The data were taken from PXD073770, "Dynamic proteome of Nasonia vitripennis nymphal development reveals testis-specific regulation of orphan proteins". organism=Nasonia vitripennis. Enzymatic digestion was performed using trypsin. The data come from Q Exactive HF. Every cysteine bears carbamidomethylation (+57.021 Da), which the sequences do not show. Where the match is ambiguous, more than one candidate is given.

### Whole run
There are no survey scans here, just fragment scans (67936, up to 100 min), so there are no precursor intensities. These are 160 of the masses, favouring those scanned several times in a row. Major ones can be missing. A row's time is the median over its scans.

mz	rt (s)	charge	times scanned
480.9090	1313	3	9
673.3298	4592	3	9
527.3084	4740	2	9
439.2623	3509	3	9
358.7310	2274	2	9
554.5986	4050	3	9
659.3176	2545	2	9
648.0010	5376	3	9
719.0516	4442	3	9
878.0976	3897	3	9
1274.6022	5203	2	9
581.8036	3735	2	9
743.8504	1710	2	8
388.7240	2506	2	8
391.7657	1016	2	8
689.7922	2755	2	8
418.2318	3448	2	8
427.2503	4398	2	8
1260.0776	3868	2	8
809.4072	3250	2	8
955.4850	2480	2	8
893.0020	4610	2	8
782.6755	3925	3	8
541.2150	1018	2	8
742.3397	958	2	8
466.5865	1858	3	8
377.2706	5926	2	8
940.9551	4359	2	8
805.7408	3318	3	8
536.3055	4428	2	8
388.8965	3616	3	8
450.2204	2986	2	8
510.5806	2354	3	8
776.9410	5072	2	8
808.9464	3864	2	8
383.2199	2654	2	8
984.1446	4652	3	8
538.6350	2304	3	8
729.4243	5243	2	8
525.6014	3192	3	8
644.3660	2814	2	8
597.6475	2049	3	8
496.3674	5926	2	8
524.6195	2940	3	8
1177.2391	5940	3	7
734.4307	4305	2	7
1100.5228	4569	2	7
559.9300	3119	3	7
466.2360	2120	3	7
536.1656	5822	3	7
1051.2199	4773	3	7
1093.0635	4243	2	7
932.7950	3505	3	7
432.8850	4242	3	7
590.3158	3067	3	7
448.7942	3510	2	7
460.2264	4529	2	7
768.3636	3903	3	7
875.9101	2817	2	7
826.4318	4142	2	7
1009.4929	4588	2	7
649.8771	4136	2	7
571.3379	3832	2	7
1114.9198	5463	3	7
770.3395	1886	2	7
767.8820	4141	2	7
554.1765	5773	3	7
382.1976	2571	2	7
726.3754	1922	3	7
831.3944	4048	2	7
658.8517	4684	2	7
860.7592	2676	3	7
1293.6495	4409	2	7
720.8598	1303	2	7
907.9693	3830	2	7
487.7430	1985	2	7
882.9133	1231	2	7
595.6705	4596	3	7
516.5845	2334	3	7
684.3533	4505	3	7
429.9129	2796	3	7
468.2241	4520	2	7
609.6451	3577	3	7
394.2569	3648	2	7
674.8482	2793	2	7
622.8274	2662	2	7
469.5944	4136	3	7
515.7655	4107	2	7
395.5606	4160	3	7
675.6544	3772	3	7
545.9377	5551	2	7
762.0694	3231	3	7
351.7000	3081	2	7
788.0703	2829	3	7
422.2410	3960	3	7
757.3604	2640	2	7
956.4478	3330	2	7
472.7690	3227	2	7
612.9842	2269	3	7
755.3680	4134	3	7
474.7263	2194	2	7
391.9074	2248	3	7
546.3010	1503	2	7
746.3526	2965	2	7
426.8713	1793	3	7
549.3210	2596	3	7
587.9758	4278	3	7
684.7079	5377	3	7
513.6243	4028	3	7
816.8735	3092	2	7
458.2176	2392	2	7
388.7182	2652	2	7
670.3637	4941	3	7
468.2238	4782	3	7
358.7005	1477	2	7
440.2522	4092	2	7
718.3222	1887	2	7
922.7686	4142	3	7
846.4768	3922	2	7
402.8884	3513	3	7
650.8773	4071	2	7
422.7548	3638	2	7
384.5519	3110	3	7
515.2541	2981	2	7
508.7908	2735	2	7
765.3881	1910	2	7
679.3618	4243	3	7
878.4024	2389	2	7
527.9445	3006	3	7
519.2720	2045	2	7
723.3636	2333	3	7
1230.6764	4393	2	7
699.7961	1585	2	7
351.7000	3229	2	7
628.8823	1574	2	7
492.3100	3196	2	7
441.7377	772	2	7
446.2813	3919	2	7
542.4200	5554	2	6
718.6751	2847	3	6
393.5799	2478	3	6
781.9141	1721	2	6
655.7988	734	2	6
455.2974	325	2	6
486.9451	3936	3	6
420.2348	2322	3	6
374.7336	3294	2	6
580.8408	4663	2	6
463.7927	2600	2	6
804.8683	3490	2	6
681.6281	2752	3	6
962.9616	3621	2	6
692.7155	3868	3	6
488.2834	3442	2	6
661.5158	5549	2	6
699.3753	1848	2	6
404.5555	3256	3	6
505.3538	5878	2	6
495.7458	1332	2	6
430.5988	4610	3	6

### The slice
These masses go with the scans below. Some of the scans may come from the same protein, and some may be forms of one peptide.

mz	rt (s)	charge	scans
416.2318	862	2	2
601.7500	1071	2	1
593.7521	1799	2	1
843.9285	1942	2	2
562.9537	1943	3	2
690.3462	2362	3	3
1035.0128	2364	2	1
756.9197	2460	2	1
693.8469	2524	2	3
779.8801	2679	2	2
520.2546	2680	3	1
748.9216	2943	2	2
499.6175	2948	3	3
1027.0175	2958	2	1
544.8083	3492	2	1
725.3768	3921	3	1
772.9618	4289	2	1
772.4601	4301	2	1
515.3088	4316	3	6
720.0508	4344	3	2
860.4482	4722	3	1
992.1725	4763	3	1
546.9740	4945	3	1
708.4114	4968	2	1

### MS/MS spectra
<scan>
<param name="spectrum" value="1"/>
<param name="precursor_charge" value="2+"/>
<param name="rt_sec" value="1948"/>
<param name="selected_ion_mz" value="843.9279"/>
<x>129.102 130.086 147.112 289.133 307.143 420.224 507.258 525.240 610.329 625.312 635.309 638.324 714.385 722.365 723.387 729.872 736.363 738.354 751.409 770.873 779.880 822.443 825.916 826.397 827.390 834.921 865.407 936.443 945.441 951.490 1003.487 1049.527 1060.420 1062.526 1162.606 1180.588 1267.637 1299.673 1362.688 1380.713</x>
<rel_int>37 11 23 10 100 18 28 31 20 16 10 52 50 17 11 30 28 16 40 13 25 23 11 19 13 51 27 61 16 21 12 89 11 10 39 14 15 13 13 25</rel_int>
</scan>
Potential peptides: {"KDGSHILAETQSLCK": "almost certain"}
Marked peaks: y1-H2O = 129.102, y1-NH3 = 130.086, y1 = 147.112, y2-H2O = 289.133, y2 = 307.143, y3 = 420.224, y4 = 507.258, b5 = 525.240, a6 = 610.329, b12-H2O++ = 625.312, b6 = 638.324, y13++ = 722.365, y6 = 736.363, b7 = 751.409, b14++ = 770.873, y14++ = 779.880, b8 = 822.443, p-H2O++ = 834.921, y7 = 865.407, y8 = 936.443, b9 = 951.490, y9 = 1049.527, y10 = 1162.606, b11 = 1180.588, b12 = 1267.637, y11 = 1299.673, b13-H2O = 1362.688, b13 = 1380.713

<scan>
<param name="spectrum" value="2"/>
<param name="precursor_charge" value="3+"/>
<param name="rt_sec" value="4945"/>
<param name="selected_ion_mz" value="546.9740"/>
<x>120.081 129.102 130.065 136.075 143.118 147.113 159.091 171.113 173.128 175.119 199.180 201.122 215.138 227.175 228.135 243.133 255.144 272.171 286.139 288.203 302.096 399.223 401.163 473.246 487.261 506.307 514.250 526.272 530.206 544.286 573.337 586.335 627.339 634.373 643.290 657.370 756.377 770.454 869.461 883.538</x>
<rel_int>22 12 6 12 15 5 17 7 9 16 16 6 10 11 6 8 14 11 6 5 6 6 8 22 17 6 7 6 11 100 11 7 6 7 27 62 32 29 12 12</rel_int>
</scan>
Potential peptides: {"IEDADVILLIGTNPR": "almost certain"}
Marked peaks: int. IG-CO = 143.118, int. IG = 171.113, y1 = 175.119, int. IL-CO = 199.180, a2 = 215.138, int. IL = 227.175, b2 = 243.133, y2-NH3 = 255.144, y2 = 272.171, int. ADV = 286.139, int. DAD = 302.096, int. ADVI = 399.223, int. DADV = 401.163, y4 = 487.261, y5-H2O = 526.272, y5 = 544.286, b6 = 643.290, y6 = 657.370, b7 = 756.377, y7 = 770.454, b8 = 869.461, y8 = 883.538

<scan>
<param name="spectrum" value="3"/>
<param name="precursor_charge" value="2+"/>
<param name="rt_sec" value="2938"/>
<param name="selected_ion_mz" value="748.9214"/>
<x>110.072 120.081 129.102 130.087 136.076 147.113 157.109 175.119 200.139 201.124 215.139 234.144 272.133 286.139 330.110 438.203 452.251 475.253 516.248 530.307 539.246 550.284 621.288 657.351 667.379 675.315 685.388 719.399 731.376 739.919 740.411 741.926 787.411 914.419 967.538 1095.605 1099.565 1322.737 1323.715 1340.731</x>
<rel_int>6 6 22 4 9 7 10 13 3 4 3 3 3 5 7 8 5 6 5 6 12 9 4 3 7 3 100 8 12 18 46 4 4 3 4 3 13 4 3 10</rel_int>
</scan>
Potential peptides: {"RPMVILGAEQLNR": "highly likely"}
Marked peaks: y1-H2O = 157.109, y1 = 175.119, y2-NH3 = 272.133, y4 = 530.307, p-H2O++ = 739.919, p-NH3++ = 740.411, y7 = 787.411, b9 = 967.538, b10 = 1095.605, b12 = 1322.737, y12-NH3 = 1323.715, y12 = 1340.731

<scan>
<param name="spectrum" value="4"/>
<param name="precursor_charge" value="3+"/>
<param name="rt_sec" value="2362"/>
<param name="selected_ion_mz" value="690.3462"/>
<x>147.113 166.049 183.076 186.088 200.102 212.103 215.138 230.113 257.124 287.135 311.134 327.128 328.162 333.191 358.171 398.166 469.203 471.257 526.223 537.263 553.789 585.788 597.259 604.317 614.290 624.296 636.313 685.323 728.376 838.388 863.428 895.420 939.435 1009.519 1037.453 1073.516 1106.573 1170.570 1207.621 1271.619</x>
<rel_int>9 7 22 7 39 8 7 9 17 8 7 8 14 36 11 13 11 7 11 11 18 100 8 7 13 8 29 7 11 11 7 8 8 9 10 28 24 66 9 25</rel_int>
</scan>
Potential peptides: {"AQQTNAAITPPGM(ox)ARPDWK": "almost certain"}
Marked peaks: y1 = 147.113, b2-NH3 = 183.076, int. NA = 186.088, b2 = 200.102, int. QT-H2O = 212.103, int. IT = 215.138, int. QT = 230.113, int. QQ = 257.124, int. TNA = 287.135, b3-NH3 = 311.134, b3 = 328.162, y2 = 333.191, int. QQT = 358.171, b5-NH3 = 526.223, y9++ = 537.263, y10-CH4SO++ = 553.789, y10++ = 585.788, b6-NH3 = 597.259, y11-CH4SO++ = 604.317, b6 = 614.290, y11++ = 636.313, b7 = 685.323, y13++ = 728.376, y9-CH4SO = 1009.519, y9 = 1073.516, y10-CH4SO = 1106.573, y10 = 1170.570, y11-CH4SO = 1207.621, y11 = 1271.619

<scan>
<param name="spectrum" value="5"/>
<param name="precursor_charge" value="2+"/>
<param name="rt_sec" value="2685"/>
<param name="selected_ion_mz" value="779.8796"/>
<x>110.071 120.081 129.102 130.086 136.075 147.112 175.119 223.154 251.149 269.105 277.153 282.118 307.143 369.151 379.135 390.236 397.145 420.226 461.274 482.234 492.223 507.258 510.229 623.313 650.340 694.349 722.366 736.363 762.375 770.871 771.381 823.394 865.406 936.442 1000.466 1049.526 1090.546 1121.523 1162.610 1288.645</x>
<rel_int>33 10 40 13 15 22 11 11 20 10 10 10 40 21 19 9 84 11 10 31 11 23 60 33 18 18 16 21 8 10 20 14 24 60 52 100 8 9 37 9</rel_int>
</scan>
Relative to scan 1, the neutral mass is about 128.10 Da lighter. Shared peaks include that scan's y3, y4, y6, y7, y8, y9, y10 and y13++. Moved by the same mass: scan 1's b5 to 397.145 (b4 here), b6 to 510.229 (b5 here), b7 to 623.313 (b6 here), b8 to 694.349 (b7 here), b9 to 823.394 (b8 here).
Potential peptides: {"DGSHILAETQSLCK": "almost certain"}
Marked peaks: immonium H = 110.071, y1-H2O = 129.102, y1-NH3 = 130.086, y1 = 147.112, int. HI-CO = 223.154, int. HI = 251.149, int. GSH = 282.118, y2 = 307.143, a4 = 369.151, b4-H2O = 379.135, b4 = 397.145, y3 = 420.226, a5 = 482.234, b5-H2O = 492.223, y4 = 507.258, b5 = 510.229, b6 = 623.313, y11++ = 650.340, b7 = 694.349, y13++ = 722.366, y6 = 736.363, p-H2O++ = 770.871, b8 = 823.394, y7 = 865.406, y8 = 936.442, y9 = 1049.526, b11-H2O = 1121.523, y10 = 1162.610

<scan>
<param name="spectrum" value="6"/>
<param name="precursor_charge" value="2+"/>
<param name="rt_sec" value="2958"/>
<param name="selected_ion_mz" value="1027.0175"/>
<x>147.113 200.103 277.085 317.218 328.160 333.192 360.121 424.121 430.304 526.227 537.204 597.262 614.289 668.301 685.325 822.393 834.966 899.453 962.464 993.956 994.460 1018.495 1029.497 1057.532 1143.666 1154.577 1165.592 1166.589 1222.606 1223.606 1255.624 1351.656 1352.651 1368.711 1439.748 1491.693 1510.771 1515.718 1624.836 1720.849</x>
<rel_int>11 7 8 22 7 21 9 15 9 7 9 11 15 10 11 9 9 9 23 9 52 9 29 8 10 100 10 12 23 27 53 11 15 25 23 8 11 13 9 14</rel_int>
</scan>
Against scan 4, the neutral mass is about 16.00 Da lighter. Recurring here: scan 4's b2, b3, b6, b7, y1 and y2. Moved by the same mass: scan 4's y9 to 1057.532, y10 to 1154.577, y11 to 1255.624.
Potential peptides: {"AQQTNAAITPPGMARPDWK": "almost certain"}
Marked peaks: y1 = 147.113, b2 = 200.103, b3 = 328.160, y2 = 333.192, b5-NH3 = 526.227, b6-NH3 = 597.262, b6 = 614.289, b7-NH3 = 668.301, b7 = 685.325, b9 = 899.453, p-NH3++ = 1018.495, y9 = 1057.532, y10 = 1154.577, y11 = 1255.624, b14 = 1352.651, y12 = 1368.711, y13 = 1439.748, y14 = 1510.771, y15 = 1624.836, b17 = 1720.849

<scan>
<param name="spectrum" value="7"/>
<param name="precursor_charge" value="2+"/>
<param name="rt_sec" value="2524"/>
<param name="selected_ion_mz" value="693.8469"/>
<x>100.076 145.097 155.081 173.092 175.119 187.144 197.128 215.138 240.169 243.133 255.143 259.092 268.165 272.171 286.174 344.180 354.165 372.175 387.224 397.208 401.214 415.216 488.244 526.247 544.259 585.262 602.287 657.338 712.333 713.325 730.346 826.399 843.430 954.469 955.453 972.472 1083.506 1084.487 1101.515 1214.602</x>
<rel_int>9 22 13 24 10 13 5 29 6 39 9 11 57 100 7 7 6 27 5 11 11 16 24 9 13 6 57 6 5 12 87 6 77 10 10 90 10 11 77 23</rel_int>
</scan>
Potential peptides: {"ATLEELQNSEPR": "almost certain"}
Marked peaks: a2 = 145.097, b2-H2O = 155.081, b2 = 173.092, y1 = 175.119, int. TL-CO = 187.144, int. TL-H2O = 197.128, int. TL = 215.138, int. LE = 243.133, y2-NH3 = 255.143, int. EE = 259.092, b3-H2O = 268.165, y2 = 272.171, b3 = 286.174, int. TLE = 344.180, int. LEE-H2O = 354.165, int. LEE = 372.175, a4 = 387.224, b4-H2O = 397.208, y3 = 401.214, b4 = 415.216, y4 = 488.244, b5-H2O = 526.247, b5 = 544.259, y5-NH3 = 585.262, y5 = 602.287, b6 = 657.338, y6-H2O = 712.333, y6-NH3 = 713.325, y6 = 730.346, y7-NH3 = 826.399, y7 = 843.430, y8-H2O = 954.469, y8-NH3 = 955.453, y8 = 972.472, y9-H2O = 1083.506, y9-NH3 = 1084.487, y9 = 1101.515, y10 = 1214.602

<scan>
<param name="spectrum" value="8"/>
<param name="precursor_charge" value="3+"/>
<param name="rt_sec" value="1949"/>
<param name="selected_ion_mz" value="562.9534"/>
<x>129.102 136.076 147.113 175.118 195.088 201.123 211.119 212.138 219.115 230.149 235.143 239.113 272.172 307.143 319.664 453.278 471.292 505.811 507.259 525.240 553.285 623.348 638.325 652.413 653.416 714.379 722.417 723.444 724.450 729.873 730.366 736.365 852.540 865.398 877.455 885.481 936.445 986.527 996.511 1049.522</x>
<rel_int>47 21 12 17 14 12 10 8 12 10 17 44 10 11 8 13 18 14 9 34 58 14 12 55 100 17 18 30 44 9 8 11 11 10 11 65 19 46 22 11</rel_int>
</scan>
Same neutral mass as scan 1, at another charge and at about the same time. The peaks in common include that scan's b6, y1, y2, y4, y6, y7, y8 and y9.
Potential peptides: {"KDGSHILAETQSLCK": "highly likely"}
Marked peaks: y1-H2O = 129.102, y1 = 147.113, y2 = 307.143, b6++ = 319.664, y4 = 507.259, b5 = 525.240, b6 = 638.325, y6 = 736.365, y7 = 865.398, y8 = 936.445, y9 = 1049.522

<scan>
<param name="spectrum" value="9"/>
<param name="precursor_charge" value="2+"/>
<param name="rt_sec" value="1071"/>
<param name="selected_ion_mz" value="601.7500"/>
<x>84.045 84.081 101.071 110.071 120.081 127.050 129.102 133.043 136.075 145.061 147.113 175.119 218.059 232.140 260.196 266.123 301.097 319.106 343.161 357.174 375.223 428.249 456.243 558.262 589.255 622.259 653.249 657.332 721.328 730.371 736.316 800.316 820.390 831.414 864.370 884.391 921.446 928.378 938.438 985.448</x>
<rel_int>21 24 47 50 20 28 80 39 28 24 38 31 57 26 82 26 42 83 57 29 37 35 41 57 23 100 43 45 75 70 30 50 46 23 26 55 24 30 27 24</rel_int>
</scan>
Potential peptides: {"CGTYVNM(ox)EGR": "almost certain"}
Marked peaks: immonium E-H2O = 84.045, a1 = 133.043, immonium Y = 136.075, y1 = 175.119, b2 = 218.059, y2 = 232.140, b3-H2O = 301.097, b3 = 319.106, y5-CH4SO = 558.262, y5 = 622.259, y6-CH4SO = 657.332, y6 = 721.328, y7-CH4SO = 820.390, y7 = 884.391, y8-CH4SO = 921.446, y8 = 985.448

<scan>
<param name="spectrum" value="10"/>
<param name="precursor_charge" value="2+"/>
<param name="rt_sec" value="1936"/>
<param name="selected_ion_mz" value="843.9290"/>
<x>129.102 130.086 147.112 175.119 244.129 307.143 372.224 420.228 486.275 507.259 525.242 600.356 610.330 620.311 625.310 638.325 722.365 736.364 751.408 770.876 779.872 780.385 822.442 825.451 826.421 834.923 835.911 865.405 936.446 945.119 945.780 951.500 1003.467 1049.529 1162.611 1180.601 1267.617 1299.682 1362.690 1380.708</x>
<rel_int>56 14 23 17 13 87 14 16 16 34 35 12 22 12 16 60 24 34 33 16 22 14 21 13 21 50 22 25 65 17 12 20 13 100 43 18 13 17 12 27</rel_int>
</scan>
The same precursor as scan 1 and at about the same time. Recurring here: that scan's y6, y7, y8, y9, y10, y11, y13++ and y14++.
Potential peptides: {"KDGSHILAETQSLCK": "almost certain"}
Marked peaks: y1-H2O = 129.102, y1-NH3 = 130.086, y1 = 147.112, b2 = 244.129, y2 = 307.143, y3 = 420.228, y4 = 507.259, b5 = 525.242, a6 = 610.330, b6-H2O = 620.311, b12-H2O++ = 625.310, b6 = 638.325, y13++ = 722.365, y6 = 736.364, b7 = 751.408, b14++ = 770.876, y14++ = 779.872, b8 = 822.442, p-H2O++ = 834.923, y7 = 865.405, y8 = 936.446, y9 = 1049.529, y10 = 1162.611, b11 = 1180.601, b12 = 1267.617, y11 = 1299.682, b13-H2O = 1362.690, b13 = 1380.708

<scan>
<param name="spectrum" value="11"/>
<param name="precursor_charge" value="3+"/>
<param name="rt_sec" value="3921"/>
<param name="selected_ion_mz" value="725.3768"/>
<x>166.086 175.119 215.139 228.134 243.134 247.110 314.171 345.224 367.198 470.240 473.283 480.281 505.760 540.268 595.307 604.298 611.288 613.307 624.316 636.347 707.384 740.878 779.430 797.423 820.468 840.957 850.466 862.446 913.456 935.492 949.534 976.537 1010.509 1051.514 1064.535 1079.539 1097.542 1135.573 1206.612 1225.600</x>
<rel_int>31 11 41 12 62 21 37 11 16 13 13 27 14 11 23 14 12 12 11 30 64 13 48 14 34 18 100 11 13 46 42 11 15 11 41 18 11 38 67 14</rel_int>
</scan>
Potential peptides: {"VM(ox)NILHTNASQVAALDLGYK": "highly likely"}
Marked peaks: b2 = 247.110, y3 = 367.198, b8++ = 470.240, y4 = 480.281, b9++ = 505.760, b10-H2O++ = 540.268, y5 = 595.307, b11-H2O++ = 604.298, b11++ = 613.307, y7 = 779.430, y8 = 850.466, y9 = 949.534, b9 = 1010.509, b10-H2O = 1079.539, b10 = 1097.542, b11 = 1225.600

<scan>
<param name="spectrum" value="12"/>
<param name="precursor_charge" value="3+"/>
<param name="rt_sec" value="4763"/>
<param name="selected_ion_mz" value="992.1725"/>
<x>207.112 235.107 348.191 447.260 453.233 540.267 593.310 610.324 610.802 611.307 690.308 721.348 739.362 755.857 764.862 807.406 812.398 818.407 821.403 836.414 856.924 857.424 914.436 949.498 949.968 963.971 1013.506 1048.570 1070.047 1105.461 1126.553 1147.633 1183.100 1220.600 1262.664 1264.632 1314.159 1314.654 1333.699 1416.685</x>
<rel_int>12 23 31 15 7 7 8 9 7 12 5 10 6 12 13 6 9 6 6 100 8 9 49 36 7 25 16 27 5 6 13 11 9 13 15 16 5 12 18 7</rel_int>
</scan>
Potential peptides: {"SFIVYIGSHGDHGASIADVVLPGAAYTEK": "almost certain"}
Marked peaks: a2 = 207.112, b2 = 235.107, b3 = 348.191, b4 = 447.260, y4 = 540.267, b5 = 610.324, y5 = 611.307, b14++ = 721.348, y7 = 739.362, b15-H2O++ = 755.857, b15++ = 764.862, b16-H2O++ = 812.398, y8-H2O = 818.407, b16++ = 821.403, y8 = 836.414, b17++ = 856.924, b17++ isotope = 857.424, b18++ = 914.436, y9 = 949.498, b19++ = 963.971, b20++ = 1013.506, y10 = 1048.570, b21++ = 1070.047, y23++ = 1126.553, y11 = 1147.633, y24++ = 1183.100, y12 = 1262.664, y25++ = 1264.632, y26++ = 1314.159, y26++ isotope = 1314.654, y13 = 1333.699

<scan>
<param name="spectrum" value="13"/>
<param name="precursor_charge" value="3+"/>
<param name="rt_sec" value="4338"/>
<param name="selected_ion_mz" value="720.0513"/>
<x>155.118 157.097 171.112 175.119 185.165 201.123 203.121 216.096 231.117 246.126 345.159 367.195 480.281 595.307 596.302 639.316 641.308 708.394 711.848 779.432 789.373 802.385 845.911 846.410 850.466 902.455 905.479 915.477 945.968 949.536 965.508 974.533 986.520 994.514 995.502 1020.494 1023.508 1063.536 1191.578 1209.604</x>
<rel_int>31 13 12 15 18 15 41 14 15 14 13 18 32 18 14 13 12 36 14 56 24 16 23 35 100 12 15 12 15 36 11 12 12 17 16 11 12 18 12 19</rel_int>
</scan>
Relative to scan 11, the neutral mass is about 15.98 Da lighter. Shared peaks include scan 11's y3, y4, y5, y7, y8 and y9. Moved by the same mass: scan 11's b9 to 994.514, b11 to 1209.604.
Potential peptides: {"VMNILHTNASQVAALDLGYK": "almost certain"}
Marked peaks: int. VA = 171.112, a2 = 203.121, int. TN = 216.096, b2 = 231.117, b3 = 345.159, y3 = 367.195, y4 = 480.281, y5 = 595.307, b11-H2O++ = 596.302, b6 = 708.394, y7 = 779.432, y8 = 850.466, y9 = 949.536, b9 = 994.514, b10-H2O = 1063.536, b11 = 1209.604

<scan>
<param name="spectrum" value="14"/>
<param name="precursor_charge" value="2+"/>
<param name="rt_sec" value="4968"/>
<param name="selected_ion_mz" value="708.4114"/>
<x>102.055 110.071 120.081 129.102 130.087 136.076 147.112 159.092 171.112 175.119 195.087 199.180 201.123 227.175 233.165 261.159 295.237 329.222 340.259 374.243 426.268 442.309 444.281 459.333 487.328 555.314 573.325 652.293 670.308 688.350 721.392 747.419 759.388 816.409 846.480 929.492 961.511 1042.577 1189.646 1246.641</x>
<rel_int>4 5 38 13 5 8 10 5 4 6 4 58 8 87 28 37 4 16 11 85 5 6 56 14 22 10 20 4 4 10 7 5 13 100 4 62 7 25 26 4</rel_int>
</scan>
Potential peptides: {"ILFLLGADEPSIK": "almost certain"}
Marked peaks: immonium E = 102.055, immonium F = 120.081, y1-H2O = 129.102, y1-NH3 = 130.087, y1 = 147.112, int. LG = 171.112, a2 = 199.180, int. SI = 201.123, b2 = 227.175, int. LF-CO = 233.165, int. LF = 261.159, y3-H2O = 329.222, b3 = 374.243, y4-H2O = 426.268, y4 = 444.281, a4 = 459.333, b4 = 487.328, y5-H2O = 555.314, y5 = 573.325, y6 = 688.350, y7 = 759.388, y8 = 816.409, y9 = 929.492, y10 = 1042.577, y11 = 1189.646

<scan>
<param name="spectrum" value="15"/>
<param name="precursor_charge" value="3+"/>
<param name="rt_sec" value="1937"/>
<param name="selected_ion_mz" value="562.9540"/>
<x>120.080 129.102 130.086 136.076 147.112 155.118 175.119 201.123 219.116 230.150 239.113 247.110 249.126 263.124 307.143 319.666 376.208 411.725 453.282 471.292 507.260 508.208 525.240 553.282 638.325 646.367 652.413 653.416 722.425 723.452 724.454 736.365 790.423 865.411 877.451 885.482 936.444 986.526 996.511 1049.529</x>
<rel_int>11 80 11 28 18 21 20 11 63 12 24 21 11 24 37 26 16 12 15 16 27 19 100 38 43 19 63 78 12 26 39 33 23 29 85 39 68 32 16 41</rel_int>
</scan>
Same neutral mass as scan 1, in a different charge state and at about the same time. The peaks in common include scan 1's b6, y1, y2, y4, y6, y7, y8 and y9.
Potential peptides: {"KDGSHILAETQSLCK": "almost certain"}
Marked peaks: y1-H2O = 129.102, y1-NH3 = 130.086, y1 = 147.112, b5++ = 263.124, y2 = 307.143, b6++ = 319.666, b7++ = 376.208, b8++ = 411.725, y4 = 507.260, b5 = 525.240, b6 = 638.325, y6 = 736.365, y7 = 865.411, y8 = 936.444, y9 = 1049.529

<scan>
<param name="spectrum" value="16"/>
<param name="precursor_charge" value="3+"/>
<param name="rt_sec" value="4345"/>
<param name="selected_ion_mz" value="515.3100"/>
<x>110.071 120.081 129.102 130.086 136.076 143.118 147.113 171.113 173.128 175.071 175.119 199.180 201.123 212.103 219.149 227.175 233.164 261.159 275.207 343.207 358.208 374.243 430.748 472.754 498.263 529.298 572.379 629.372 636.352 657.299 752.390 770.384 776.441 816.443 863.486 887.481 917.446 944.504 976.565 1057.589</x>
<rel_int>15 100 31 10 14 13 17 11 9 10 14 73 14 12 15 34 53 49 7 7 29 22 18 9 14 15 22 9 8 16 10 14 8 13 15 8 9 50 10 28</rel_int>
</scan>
Compared with scan 14, this peptide measures about 128.10 Da heavier. Shared peaks include that scan's b2, b3 and y1. Shifted by that mass: scan 14's y4 to 572.379 (y5 here), y6 to 816.443 (y7 here), y7 to 887.481 (y8 here), y8 to 944.504 (y9 here), y9 to 1057.589 (y10 here).
Potential peptides: {"ILFLLGADEPSIKK": "almost certain"}
Marked peaks: immonium F = 120.081, y1-H2O = 129.102, y1-NH3 = 130.086, int. LG-CO = 143.118, y1 = 147.113, int. LG = 171.113, int. SI-CO = 173.128, a2 = 199.180, int. SI = 201.123, b2 = 227.175, int. LF-CO = 233.164, int. LF = 261.159, y2 = 275.207, b3 = 374.243, y9++ = 472.754, y10++ = 529.298, y5 = 572.379, y7 = 816.443, y8 = 887.481, y9 = 944.504, y10 = 1057.589

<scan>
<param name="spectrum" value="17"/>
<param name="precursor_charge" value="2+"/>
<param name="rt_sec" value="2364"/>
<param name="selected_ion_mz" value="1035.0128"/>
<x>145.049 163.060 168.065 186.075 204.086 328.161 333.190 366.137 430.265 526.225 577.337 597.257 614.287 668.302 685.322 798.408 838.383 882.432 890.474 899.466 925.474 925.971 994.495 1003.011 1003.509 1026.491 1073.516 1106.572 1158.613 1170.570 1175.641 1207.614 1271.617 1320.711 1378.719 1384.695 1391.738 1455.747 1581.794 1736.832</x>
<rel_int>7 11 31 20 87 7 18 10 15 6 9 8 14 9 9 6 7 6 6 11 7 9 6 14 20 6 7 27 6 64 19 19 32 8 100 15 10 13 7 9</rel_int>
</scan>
The same neutral mass as scan 4, in a different charge state and at about the same time. Shared peaks include scan 4's b3, b6, b7, y2, y9, y10 and y11.
Potential peptides: {"AQQTNAAITPPGM(ox)ARPDWK": "highly likely"}
Marked peaks: b3 = 328.161, y2 = 333.190, b5-NH3 = 526.225, b6-NH3 = 597.257, b6 = 614.287, b7-NH3 = 668.302, b7 = 685.322, b8 = 798.408, b9-NH3 = 882.432, p-CH4SO++ = 1003.011, p-CH4SO++ isotope = 1003.509, p-NH3++ = 1026.491, y9 = 1073.516, y10-CH4SO = 1106.572, y10 = 1170.570, y11-CH4SO = 1207.614, y11 = 1271.617, y12 = 1384.695, y13-CH4SO = 1391.738, y13 = 1455.747, b17 = 1736.832

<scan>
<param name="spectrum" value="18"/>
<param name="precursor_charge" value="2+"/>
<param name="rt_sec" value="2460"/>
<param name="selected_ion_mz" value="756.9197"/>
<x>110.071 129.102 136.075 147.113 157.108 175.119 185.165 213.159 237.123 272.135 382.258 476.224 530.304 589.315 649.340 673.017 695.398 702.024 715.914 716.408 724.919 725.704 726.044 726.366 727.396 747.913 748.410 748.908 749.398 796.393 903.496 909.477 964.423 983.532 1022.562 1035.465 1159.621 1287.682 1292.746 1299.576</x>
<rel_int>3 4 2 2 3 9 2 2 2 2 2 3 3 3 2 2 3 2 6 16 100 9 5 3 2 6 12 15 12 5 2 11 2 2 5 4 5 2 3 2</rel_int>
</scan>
Against scan 3, the neutral mass is about 16.00 Da heavier. Recurring here: that scan's y1 and y4. Shifted by that mass: scan 3's b9 to 983.532.
Potential peptides: {"RPM(ox)VILGAEQLNR": "about even"}
Marked peaks: y1-H2O = 157.108, y1 = 175.119, y2-NH3 = 272.135, y4 = 530.304, p-CH4SO++ = 724.919, p-H2O++ = 747.913, p-NH3++ = 748.410, p-NH3++ isotope = 748.908, b9 = 983.532
Further peaks fit a co-eluting peptide: QVQHILASTFSQR [z=2] - y7 = 796.393, y8 = 909.477, y9 = 1022.562, y10 = 1159.621, y11 = 1287.682

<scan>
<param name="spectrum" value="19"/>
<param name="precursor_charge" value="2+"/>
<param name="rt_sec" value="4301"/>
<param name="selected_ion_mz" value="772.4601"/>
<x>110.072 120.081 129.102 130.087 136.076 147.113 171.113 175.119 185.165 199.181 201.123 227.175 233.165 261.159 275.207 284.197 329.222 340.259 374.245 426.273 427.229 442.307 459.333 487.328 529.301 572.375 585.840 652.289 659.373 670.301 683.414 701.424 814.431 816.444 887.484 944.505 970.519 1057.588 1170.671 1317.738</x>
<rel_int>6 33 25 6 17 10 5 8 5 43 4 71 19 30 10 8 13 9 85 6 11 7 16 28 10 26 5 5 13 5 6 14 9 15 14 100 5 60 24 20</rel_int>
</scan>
The same neutral mass as scan 16, at another charge. Recurring here: scan 16's y1, y2, y5, y7, y8, y9, y10 and y10++.
Potential peptides: {"ILFLLGADEPSIKK": "almost certain"}
Marked peaks: immonium F = 120.081, y1-H2O = 129.102, y1-NH3 = 130.087, y1 = 147.113, int. LG = 171.113, a2 = 199.181, int. SI = 201.123, b2 = 227.175, int. LF-CO = 233.165, int. LF = 261.159, y2 = 275.207, int. LLG = 284.197, b3 = 374.245, int. PSIK = 426.273, a4 = 459.333, b4 = 487.328, y10++ = 529.301, y5 = 572.375, y11++ = 585.840, y12++ = 659.373, y6-H2O = 683.414, y6 = 701.424, y7 = 816.444, y8 = 887.484, y9 = 944.505, y10 = 1057.588, y11 = 1170.671, y12 = 1317.738

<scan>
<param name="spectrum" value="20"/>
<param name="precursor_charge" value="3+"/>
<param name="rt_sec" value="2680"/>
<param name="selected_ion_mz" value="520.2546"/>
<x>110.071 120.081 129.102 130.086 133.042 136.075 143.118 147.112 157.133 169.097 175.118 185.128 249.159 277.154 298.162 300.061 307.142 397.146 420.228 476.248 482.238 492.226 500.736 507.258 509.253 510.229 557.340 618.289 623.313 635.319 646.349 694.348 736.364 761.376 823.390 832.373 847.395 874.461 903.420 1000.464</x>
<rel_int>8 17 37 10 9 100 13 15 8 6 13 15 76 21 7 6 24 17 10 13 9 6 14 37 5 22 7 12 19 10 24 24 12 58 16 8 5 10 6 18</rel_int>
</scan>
Same neutral mass as scan 5, in a different charge state and at about the same time. The peaks in common include scan 5's b6, b7, b8, y1, y2, y3, y4 and y6.
Potential peptides: {"DGSHILAETQSLCK": "almost certain"}
Marked peaks: immonium H = 110.071, y1-H2O = 129.102, y1-NH3 = 130.086, immonium C(cam) = 133.042, y1 = 147.112, y2 = 307.142, b4 = 397.146, y3 = 420.228, a5 = 482.238, y4 = 507.258, b5 = 510.229, y5-NH3 = 618.289, b6 = 623.313, y5 = 635.319, b7 = 694.348, y6 = 736.364, b8 = 823.390, y7-H2O = 847.395

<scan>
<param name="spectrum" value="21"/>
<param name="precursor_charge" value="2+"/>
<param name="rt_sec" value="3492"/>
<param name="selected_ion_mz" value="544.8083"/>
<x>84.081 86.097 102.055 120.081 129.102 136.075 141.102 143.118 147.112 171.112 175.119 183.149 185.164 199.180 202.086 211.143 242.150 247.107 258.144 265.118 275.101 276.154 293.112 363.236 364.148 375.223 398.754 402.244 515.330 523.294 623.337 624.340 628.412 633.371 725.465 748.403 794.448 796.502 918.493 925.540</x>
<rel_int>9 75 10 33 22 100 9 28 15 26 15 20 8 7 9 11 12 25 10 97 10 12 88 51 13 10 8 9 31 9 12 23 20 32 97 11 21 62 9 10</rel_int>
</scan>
Potential peptides: {"YEAPIINIR": "almost certain"}
Marked peaks: immonium L/I = 86.097, immonium E = 102.055, immonium Y = 136.075, y1 = 175.119, int. PI-CO = 183.149, int. PI = 211.143, a2 = 265.118, b2-H2O = 275.101, b2 = 293.112, y6++ = 363.236, b3 = 364.148, y7++ = 398.754, y3 = 402.244, y4 = 515.330, y5 = 628.412, y6 = 725.465, y7 = 796.502, y8 = 925.540

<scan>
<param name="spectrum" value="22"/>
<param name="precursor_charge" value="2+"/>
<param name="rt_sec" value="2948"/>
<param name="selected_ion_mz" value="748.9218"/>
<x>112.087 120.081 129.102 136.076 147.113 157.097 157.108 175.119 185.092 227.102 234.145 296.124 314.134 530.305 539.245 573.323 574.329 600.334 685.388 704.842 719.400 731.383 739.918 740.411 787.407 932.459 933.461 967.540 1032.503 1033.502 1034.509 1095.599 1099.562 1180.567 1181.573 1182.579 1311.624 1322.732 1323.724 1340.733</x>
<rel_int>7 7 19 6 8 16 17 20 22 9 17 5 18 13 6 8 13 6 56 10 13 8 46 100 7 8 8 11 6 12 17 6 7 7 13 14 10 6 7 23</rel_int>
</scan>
Same precursor as scan 3 and at about the same time. Shared peaks include that scan's b9, b10, b12, y1, y4, y7 and y12.
Potential peptides: {"RPMVILGAEQLNR": "highly likely"}
Marked peaks: immonium R-NH3 = 112.087, y1-H2O = 157.108, y1 = 175.119, y4 = 530.305, p-H2O++ = 739.918, p-NH3++ = 740.411, y7 = 787.407, b9 = 967.540, b10 = 1095.599, b12 = 1322.732, y12 = 1340.733

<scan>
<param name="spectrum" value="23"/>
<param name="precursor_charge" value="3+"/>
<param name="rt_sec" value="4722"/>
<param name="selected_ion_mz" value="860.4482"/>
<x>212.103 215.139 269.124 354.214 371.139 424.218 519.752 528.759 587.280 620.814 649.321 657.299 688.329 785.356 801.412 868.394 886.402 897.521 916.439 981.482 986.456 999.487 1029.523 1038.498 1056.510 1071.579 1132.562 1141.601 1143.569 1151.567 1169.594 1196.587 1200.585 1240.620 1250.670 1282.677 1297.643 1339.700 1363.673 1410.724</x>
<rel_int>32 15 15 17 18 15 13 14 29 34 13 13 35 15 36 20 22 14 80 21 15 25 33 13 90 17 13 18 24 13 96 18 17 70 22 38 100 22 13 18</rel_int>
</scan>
Potential peptides: {"GYLHGEQTIGLIGPNIDLTYNYK": "highly likely"}
Marked peaks: int. PN = 212.103, int. TI = 215.139, int. GPN = 269.124, y3 = 424.218, b10-H2O++ = 519.752, b10++ = 528.759, y4 = 587.280, y10++ = 620.814, y11++ = 649.321, b6 = 657.299, y5 = 688.329, b7 = 785.356, y6 = 801.412, b8-H2O = 868.394, b8 = 886.402, y7 = 916.439, b9-H2O = 981.482, b9 = 999.487, y8 = 1029.523, b10-H2O = 1038.498, b10 = 1056.510, a11 = 1141.601, y9 = 1143.569, b11 = 1169.594, y10 = 1240.620, b12 = 1282.677, y11 = 1297.643, b13 = 1339.700, y12 = 1410.724

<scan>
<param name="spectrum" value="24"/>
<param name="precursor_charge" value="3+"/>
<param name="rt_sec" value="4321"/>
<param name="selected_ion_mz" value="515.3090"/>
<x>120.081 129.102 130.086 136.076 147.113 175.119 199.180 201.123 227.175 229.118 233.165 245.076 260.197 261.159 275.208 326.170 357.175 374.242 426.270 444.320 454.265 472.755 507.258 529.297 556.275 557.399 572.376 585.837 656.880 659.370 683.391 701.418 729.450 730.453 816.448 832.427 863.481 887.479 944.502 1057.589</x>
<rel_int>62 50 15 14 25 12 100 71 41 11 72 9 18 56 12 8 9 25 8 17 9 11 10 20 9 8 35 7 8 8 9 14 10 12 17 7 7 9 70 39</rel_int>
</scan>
Same neutral mass as scan 19, at another charge and at about the same time. Shared peaks include that scan's y6, y7, y8, y9, y10, y10++, y11++ and y12++.
Potential peptides: {"ILFLLGADEPSIKK": "almost certain"}
Marked peaks: immonium F = 120.081, y1-H2O = 129.102, y1-NH3 = 130.086, y1 = 147.113, a2 = 199.180, int. SI = 201.123, b2 = 227.175, int. LF-CO = 233.165, int. DE = 245.076, int. LF = 261.159, y2 = 275.208, int. LGAD = 357.175, b3 = 374.242, int. PSIK = 426.270, y9++ = 472.755, y10++ = 529.297, y5 = 572.376, y11++ = 585.837, y12++ = 659.370, y6 = 701.418, y7 = 816.448, y8 = 887.479, y9 = 944.502, y10 = 1057.589
Further peaks fit a co-eluting peptide: DIKPLDEGDIALLK [z=3] - b2 = 229.118, y2 = 260.197, y4 = 444.320, b4 = 454.265, y5 = 557.399, y7 = 729.450

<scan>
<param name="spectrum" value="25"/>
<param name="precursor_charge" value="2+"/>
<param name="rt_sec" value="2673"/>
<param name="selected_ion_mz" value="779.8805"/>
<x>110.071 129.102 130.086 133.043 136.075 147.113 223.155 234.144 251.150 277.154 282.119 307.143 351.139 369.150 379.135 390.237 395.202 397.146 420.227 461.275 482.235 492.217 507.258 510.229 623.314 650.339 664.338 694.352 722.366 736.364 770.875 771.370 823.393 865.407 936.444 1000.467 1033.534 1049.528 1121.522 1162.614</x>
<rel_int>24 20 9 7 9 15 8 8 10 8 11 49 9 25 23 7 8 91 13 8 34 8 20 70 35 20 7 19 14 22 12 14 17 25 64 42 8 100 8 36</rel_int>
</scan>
The same precursor as scan 5 and at about the same time. Recurring here: scan 5's y4, y6, y7, y8, y9, y10, y11++ and y13++.
Potential peptides: {"DGSHILAETQSLCK": "almost certain"}
Marked peaks: immonium H = 110.071, y1-H2O = 129.102, y1-NH3 = 130.086, immonium C(cam) = 133.043, y1 = 147.113, int. HI-CO = 223.155, int. HI = 251.150, int. GSH = 282.119, y2 = 307.143, a4 = 369.150, b4-H2O = 379.135, int. GSHI = 395.202, b4 = 397.146, y3 = 420.227, a5 = 482.235, b5-H2O = 492.217, y4 = 507.258, b5 = 510.229, b6 = 623.314, y11++ = 650.339, b7 = 694.352, y13++ = 722.366, y6 = 736.364, p-H2O++ = 770.875, p-NH3++ = 771.370, b8 = 823.393, y7 = 865.407, y8 = 936.444, y9 = 1049.528, b11-H2O = 1121.522, y10 = 1162.614

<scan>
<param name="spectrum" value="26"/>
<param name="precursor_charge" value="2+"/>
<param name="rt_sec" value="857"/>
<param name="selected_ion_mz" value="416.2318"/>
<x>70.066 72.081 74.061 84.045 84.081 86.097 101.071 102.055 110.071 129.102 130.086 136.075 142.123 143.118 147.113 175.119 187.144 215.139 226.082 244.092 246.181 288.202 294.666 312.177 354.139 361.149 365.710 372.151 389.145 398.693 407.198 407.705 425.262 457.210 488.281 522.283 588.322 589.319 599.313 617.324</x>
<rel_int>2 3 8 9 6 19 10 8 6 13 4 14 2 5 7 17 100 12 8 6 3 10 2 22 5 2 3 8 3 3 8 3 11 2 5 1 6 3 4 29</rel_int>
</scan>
Potential peptides: {"TIENQVK": "almost certain"}
Marked peaks: immonium V = 72.081, a1 = 74.061, immonium E-H2O = 84.045, immonium K-NH3 = 84.081, immonium L/I = 86.097, immonium Q = 101.071, immonium E = 102.055, y1-H2O = 129.102, y1-NH3 = 130.086, y1 = 147.113, a2 = 187.144, b2 = 215.139, int. EN-H2O = 226.082, int. EN = 244.092, y2 = 246.181, int. ENQ-H2O = 354.139, y6++ = 365.710, int. ENQ = 372.151, y4 = 488.281, y5-H2O = 599.313, y5 = 617.324

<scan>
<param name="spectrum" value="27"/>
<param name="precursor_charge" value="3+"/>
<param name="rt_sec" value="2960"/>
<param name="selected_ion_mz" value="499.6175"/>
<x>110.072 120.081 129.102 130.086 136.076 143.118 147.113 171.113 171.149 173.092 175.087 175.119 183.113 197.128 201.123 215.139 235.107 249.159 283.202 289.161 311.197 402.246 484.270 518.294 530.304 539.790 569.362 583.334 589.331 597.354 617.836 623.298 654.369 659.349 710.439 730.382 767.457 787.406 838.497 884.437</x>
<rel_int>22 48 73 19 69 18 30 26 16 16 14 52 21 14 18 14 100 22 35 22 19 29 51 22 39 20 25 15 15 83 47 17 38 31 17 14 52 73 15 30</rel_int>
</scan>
The same neutral mass as scan 22, at another charge and at about the same time. Shared peaks include that scan's y1, y4 and y7.
Potential peptides: {"RPMVILGAEQLNR": "almost certain"}
Marked peaks: y1 = 175.119, y2 = 289.161, y3 = 402.246, b4 = 484.270, y4 = 530.304, b10-NH3++ = 539.790, a5 = 569.362, b5 = 597.354, y5 = 659.349, b6 = 710.439, y6 = 730.382, b7 = 767.457, y7 = 787.406, b8 = 838.497

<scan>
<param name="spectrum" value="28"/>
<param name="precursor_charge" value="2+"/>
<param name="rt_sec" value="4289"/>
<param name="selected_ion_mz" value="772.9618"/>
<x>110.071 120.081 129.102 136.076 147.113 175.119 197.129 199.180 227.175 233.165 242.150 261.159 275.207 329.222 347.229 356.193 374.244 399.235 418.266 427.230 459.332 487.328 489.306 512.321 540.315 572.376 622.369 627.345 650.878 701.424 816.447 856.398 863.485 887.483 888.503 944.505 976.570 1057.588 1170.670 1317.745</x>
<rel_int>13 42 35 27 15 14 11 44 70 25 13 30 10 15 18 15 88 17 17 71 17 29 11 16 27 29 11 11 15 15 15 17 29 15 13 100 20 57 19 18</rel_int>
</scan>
Potential peptides: {"ILFLLGADEPSIKK at M+1": "almost certain"}
Marked peaks: immonium F = 120.081, y1-H2O = 129.102, y1 = 147.113, a2 = 199.180, b2 = 227.175, int. LF-CO = 233.165, int. LGA = 242.150, int. LF = 261.159, y2 = 275.207, b3 = 374.244, a4 = 459.332, b4 = 487.328, y5 = 572.376, y6 = 701.424, y7 = 816.447, y8 = 887.483, y9 = 944.505, y10 = 1057.588, y11 = 1170.670, y12 = 1317.745

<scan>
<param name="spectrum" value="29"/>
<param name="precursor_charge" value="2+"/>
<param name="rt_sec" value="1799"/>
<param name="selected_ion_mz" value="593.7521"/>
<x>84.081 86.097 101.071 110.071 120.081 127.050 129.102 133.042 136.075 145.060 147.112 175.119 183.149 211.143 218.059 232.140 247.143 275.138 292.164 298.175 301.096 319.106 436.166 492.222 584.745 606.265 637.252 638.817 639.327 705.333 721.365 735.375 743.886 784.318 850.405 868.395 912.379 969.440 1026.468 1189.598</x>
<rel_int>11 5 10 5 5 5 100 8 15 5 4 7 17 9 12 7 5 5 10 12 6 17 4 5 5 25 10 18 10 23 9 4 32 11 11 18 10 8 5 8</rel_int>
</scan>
Against scan 9, the neutral mass is about 16.00 Da lighter. Shared peaks include scan 9's b2, b3, y1 and y2. Moved by the same mass: scan 9's y5 to 606.265, y6 to 705.333, y7 to 868.395, y8 to 969.440.
Potential peptides: {"CGTYVNMEGR": "almost certain"}
Marked peaks: a1 = 133.042, immonium Y = 136.075, y1 = 175.119, b2 = 218.059, y2 = 232.140, b3-H2O = 301.096, b3 = 319.106, y4 = 492.222, p-H2O++ = 584.745, y5 = 606.265, y6 = 705.333, y7 = 868.395, y8 = 969.440, y9 = 1026.468

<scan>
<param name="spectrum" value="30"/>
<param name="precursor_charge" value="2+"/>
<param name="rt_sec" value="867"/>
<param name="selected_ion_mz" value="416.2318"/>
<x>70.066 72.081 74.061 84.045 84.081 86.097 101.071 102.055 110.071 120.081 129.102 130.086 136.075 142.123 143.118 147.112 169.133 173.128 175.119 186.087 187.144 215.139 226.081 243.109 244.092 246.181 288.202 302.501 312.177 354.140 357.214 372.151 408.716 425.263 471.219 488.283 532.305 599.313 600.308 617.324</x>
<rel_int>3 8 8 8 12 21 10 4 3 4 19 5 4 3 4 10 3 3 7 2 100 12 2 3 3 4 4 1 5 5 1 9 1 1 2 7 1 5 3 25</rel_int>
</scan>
The same precursor as scan 26 and at about the same time. Shared peaks include that scan's b2, y1, y2, y4 and y5.
Potential peptides: {"TIENQVK": "almost certain"}
Marked peaks: immonium V = 72.081, a1 = 74.061, immonium E-H2O = 84.045, immonium K-NH3 = 84.081, immonium L/I = 86.097, immonium Q = 101.071, immonium E = 102.055, y1-H2O = 129.102, y1-NH3 = 130.086, y1 = 147.112, a2 = 187.144, b2 = 215.139, int. EN-H2O = 226.081, int. NQ = 243.109, int. EN = 244.092, y2 = 246.181, int. ENQ-H2O = 354.140, y3-NH3 = 357.214, int. ENQ = 372.151, int. ENQV = 471.219, y4 = 488.283, y5-H2O = 599.313, y5 = 617.324

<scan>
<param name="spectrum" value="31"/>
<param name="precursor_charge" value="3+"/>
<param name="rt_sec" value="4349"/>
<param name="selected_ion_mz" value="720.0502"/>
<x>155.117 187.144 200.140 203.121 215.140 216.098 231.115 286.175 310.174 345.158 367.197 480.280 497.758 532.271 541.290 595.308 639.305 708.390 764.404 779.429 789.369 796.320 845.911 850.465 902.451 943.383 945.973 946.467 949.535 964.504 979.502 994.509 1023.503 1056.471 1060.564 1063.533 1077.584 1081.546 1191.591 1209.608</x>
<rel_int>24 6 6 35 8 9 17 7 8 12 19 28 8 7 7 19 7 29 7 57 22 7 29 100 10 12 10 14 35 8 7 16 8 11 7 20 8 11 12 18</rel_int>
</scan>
The same precursor as scan 13 and at about the same time. Shared peaks include that scan's b9, b11, y3, y4, y5, y7, y8 and y9.
Potential peptides: {"VMNILHTNASQVAALDLGYK": "almost certain"}
Marked peaks: a2 = 203.121, int. TN = 216.098, b2 = 231.115, y2 = 310.174, b3 = 345.158, y3 = 367.197, y4 = 480.280, b9++ = 497.758, b10-H2O++ = 532.271, y5 = 595.308, b6 = 708.390, y7 = 779.429, y8 = 850.465, y9 = 949.535, y18++ = 964.504, b9 = 994.509, y10-NH3 = 1060.564, b10-H2O = 1063.533, y10 = 1077.584, b10 = 1081.546, b11-H2O = 1191.591, b11 = 1209.608

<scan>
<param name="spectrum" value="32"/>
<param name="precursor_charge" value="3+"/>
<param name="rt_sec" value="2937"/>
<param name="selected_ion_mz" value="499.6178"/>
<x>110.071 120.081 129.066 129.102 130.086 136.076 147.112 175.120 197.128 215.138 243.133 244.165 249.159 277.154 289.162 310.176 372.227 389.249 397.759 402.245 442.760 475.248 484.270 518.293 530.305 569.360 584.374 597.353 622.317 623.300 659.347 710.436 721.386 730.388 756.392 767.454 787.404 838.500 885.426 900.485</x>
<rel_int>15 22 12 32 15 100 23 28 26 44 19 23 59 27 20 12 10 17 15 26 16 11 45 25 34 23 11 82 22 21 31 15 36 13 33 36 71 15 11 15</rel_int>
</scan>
Same precursor as scan 27 and at about the same time. Recurring here: that scan's b8, y1, y2, y3, y4, y5, y6 and y7.
Potential peptides: {"RPMVILGAEQLNR": "almost certain"}
Marked peaks: y1 = 175.120, y2 = 289.162, y3 = 402.245, b4 = 484.270, y4 = 530.305, a5 = 569.360, b5 = 597.353, y5 = 659.347, b6 = 710.436, y6 = 730.388, b7 = 767.454, y7 = 787.404, b8 = 838.500, y8 = 900.485

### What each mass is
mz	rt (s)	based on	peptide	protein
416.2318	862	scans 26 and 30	TIENQVK	NADH-ubiquinone oxidoreductase 75 kDa subunit, mitochondrial (A0A7M7R297)
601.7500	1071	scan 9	CGTYVNM(ox)EGR	NADH-ubiquinone oxidoreductase 75 kDa subunit, mitochondrial (A0A7M7R297)
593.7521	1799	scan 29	CGTYVNMEGR	NADH-ubiquinone oxidoreductase 75 kDa subunit, mitochondrial (A0A7M7R297)
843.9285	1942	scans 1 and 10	KDGSHILAETQSLCK	NADH-ubiquinone oxidoreductase 75 kDa subunit, mitochondrial (A0A7M7R297)
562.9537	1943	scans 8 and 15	KDGSHILAETQSLCK	NADH-ubiquinone oxidoreductase 75 kDa subunit, mitochondrial (A0A7M7R297)
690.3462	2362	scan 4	AQQTNAAITPPGM(ox)ARPDWK	NADH-ubiquinone oxidoreductase 75 kDa subunit, mitochondrial (A0A7M7R297)
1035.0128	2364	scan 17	AQQTNAAITPPGM(ox)ARPDWK	NADH-ubiquinone oxidoreductase 75 kDa subunit, mitochondrial (A0A7M7R297)
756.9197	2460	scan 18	RPM(ox)VILGAEQLNR (uncertain)	NADH-ubiquinone oxidoreductase 75 kDa subunit, mitochondrial (A0A7M7R297), if the peptide is right
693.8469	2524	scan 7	ATLEELQNSEPR	NADH-ubiquinone oxidoreductase 75 kDa subunit, mitochondrial (A0A7M7R297)
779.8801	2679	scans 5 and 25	DGSHILAETQSLCK	NADH-ubiquinone oxidoreductase 75 kDa subunit, mitochondrial (A0A7M7R297)
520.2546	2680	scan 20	DGSHILAETQSLCK	NADH-ubiquinone oxidoreductase 75 kDa subunit, mitochondrial (A0A7M7R297)
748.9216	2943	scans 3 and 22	RPMVILGAEQLNR	NADH-ubiquinone oxidoreductase 75 kDa subunit, mitochondrial (A0A7M7R297)
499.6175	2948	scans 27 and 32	RPMVILGAEQLNR	NADH-ubiquinone oxidoreductase 75 kDa subunit, mitochondrial (A0A7M7R297)
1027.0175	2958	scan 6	AQQTNAAITPPGMARPDWK	NADH-ubiquinone oxidoreductase 75 kDa subunit, mitochondrial (A0A7M7R297)
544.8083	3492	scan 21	YEAPIINIR	NADH-ubiquinone oxidoreductase 75 kDa subunit, mitochondrial (A0A7M7R297)
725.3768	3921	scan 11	VM(ox)NILHTNASQVAALDLGYK	NADH-ubiquinone oxidoreductase 75 kDa subunit, mitochondrial (A0A7M7R297)
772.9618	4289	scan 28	ILFLLGADEPSIKK at M+1	NADH-ubiquinone oxidoreductase 75 kDa subunit, mitochondrial (A0A7M7R297)
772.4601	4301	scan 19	ILFLLGADEPSIKK	NADH-ubiquinone oxidoreductase 75 kDa subunit, mitochondrial (A0A7M7R297)
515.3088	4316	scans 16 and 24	ILFLLGADEPSIKK	NADH-ubiquinone oxidoreductase 75 kDa subunit, mitochondrial (A0A7M7R297)
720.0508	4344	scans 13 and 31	VMNILHTNASQVAALDLGYK	NADH-ubiquinone oxidoreductase 75 kDa subunit, mitochondrial (A0A7M7R297)
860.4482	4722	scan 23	GYLHGEQTIGLIGPNIDLTYNYK	NADH-ubiquinone oxidoreductase 75 kDa subunit, mitochondrial (A0A7M7R297)
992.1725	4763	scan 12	SFIVYIGSHGDHGASIADVVLPGAAYTEK	NADH-ubiquinone oxidoreductase 75 kDa subunit, mitochondrial (A0A7M7R297)
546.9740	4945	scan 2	IEDADVILLIGTNPR	NADH-ubiquinone oxidoreductase 75 kDa subunit, mitochondrial (A0A7M7R297)
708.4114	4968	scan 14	ILFLLGADEPSIK	NADH-ubiquinone oxidoreductase 75 kDa subunit, mitochondrial (A0A7M7R297)

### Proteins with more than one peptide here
- Scans 1, 2, 3, 4, 5, 6, 7, 8, 9, 10, 11, 12, 13, 14, 15, 16, 17, 19, 20, 21, 22, 23, 24, 25, 26, 27, 28, 29, 30, 31 and 32: 14 peptides of NADH-ubiquinone oxidoreductase 75 kDa subunit, mitochondrial (A0A7M7R297). These scans cover residues 404-427, 431-453, 481-515, 522-567 and 573-630 of its 729 residues. Scan 18 may belong here too.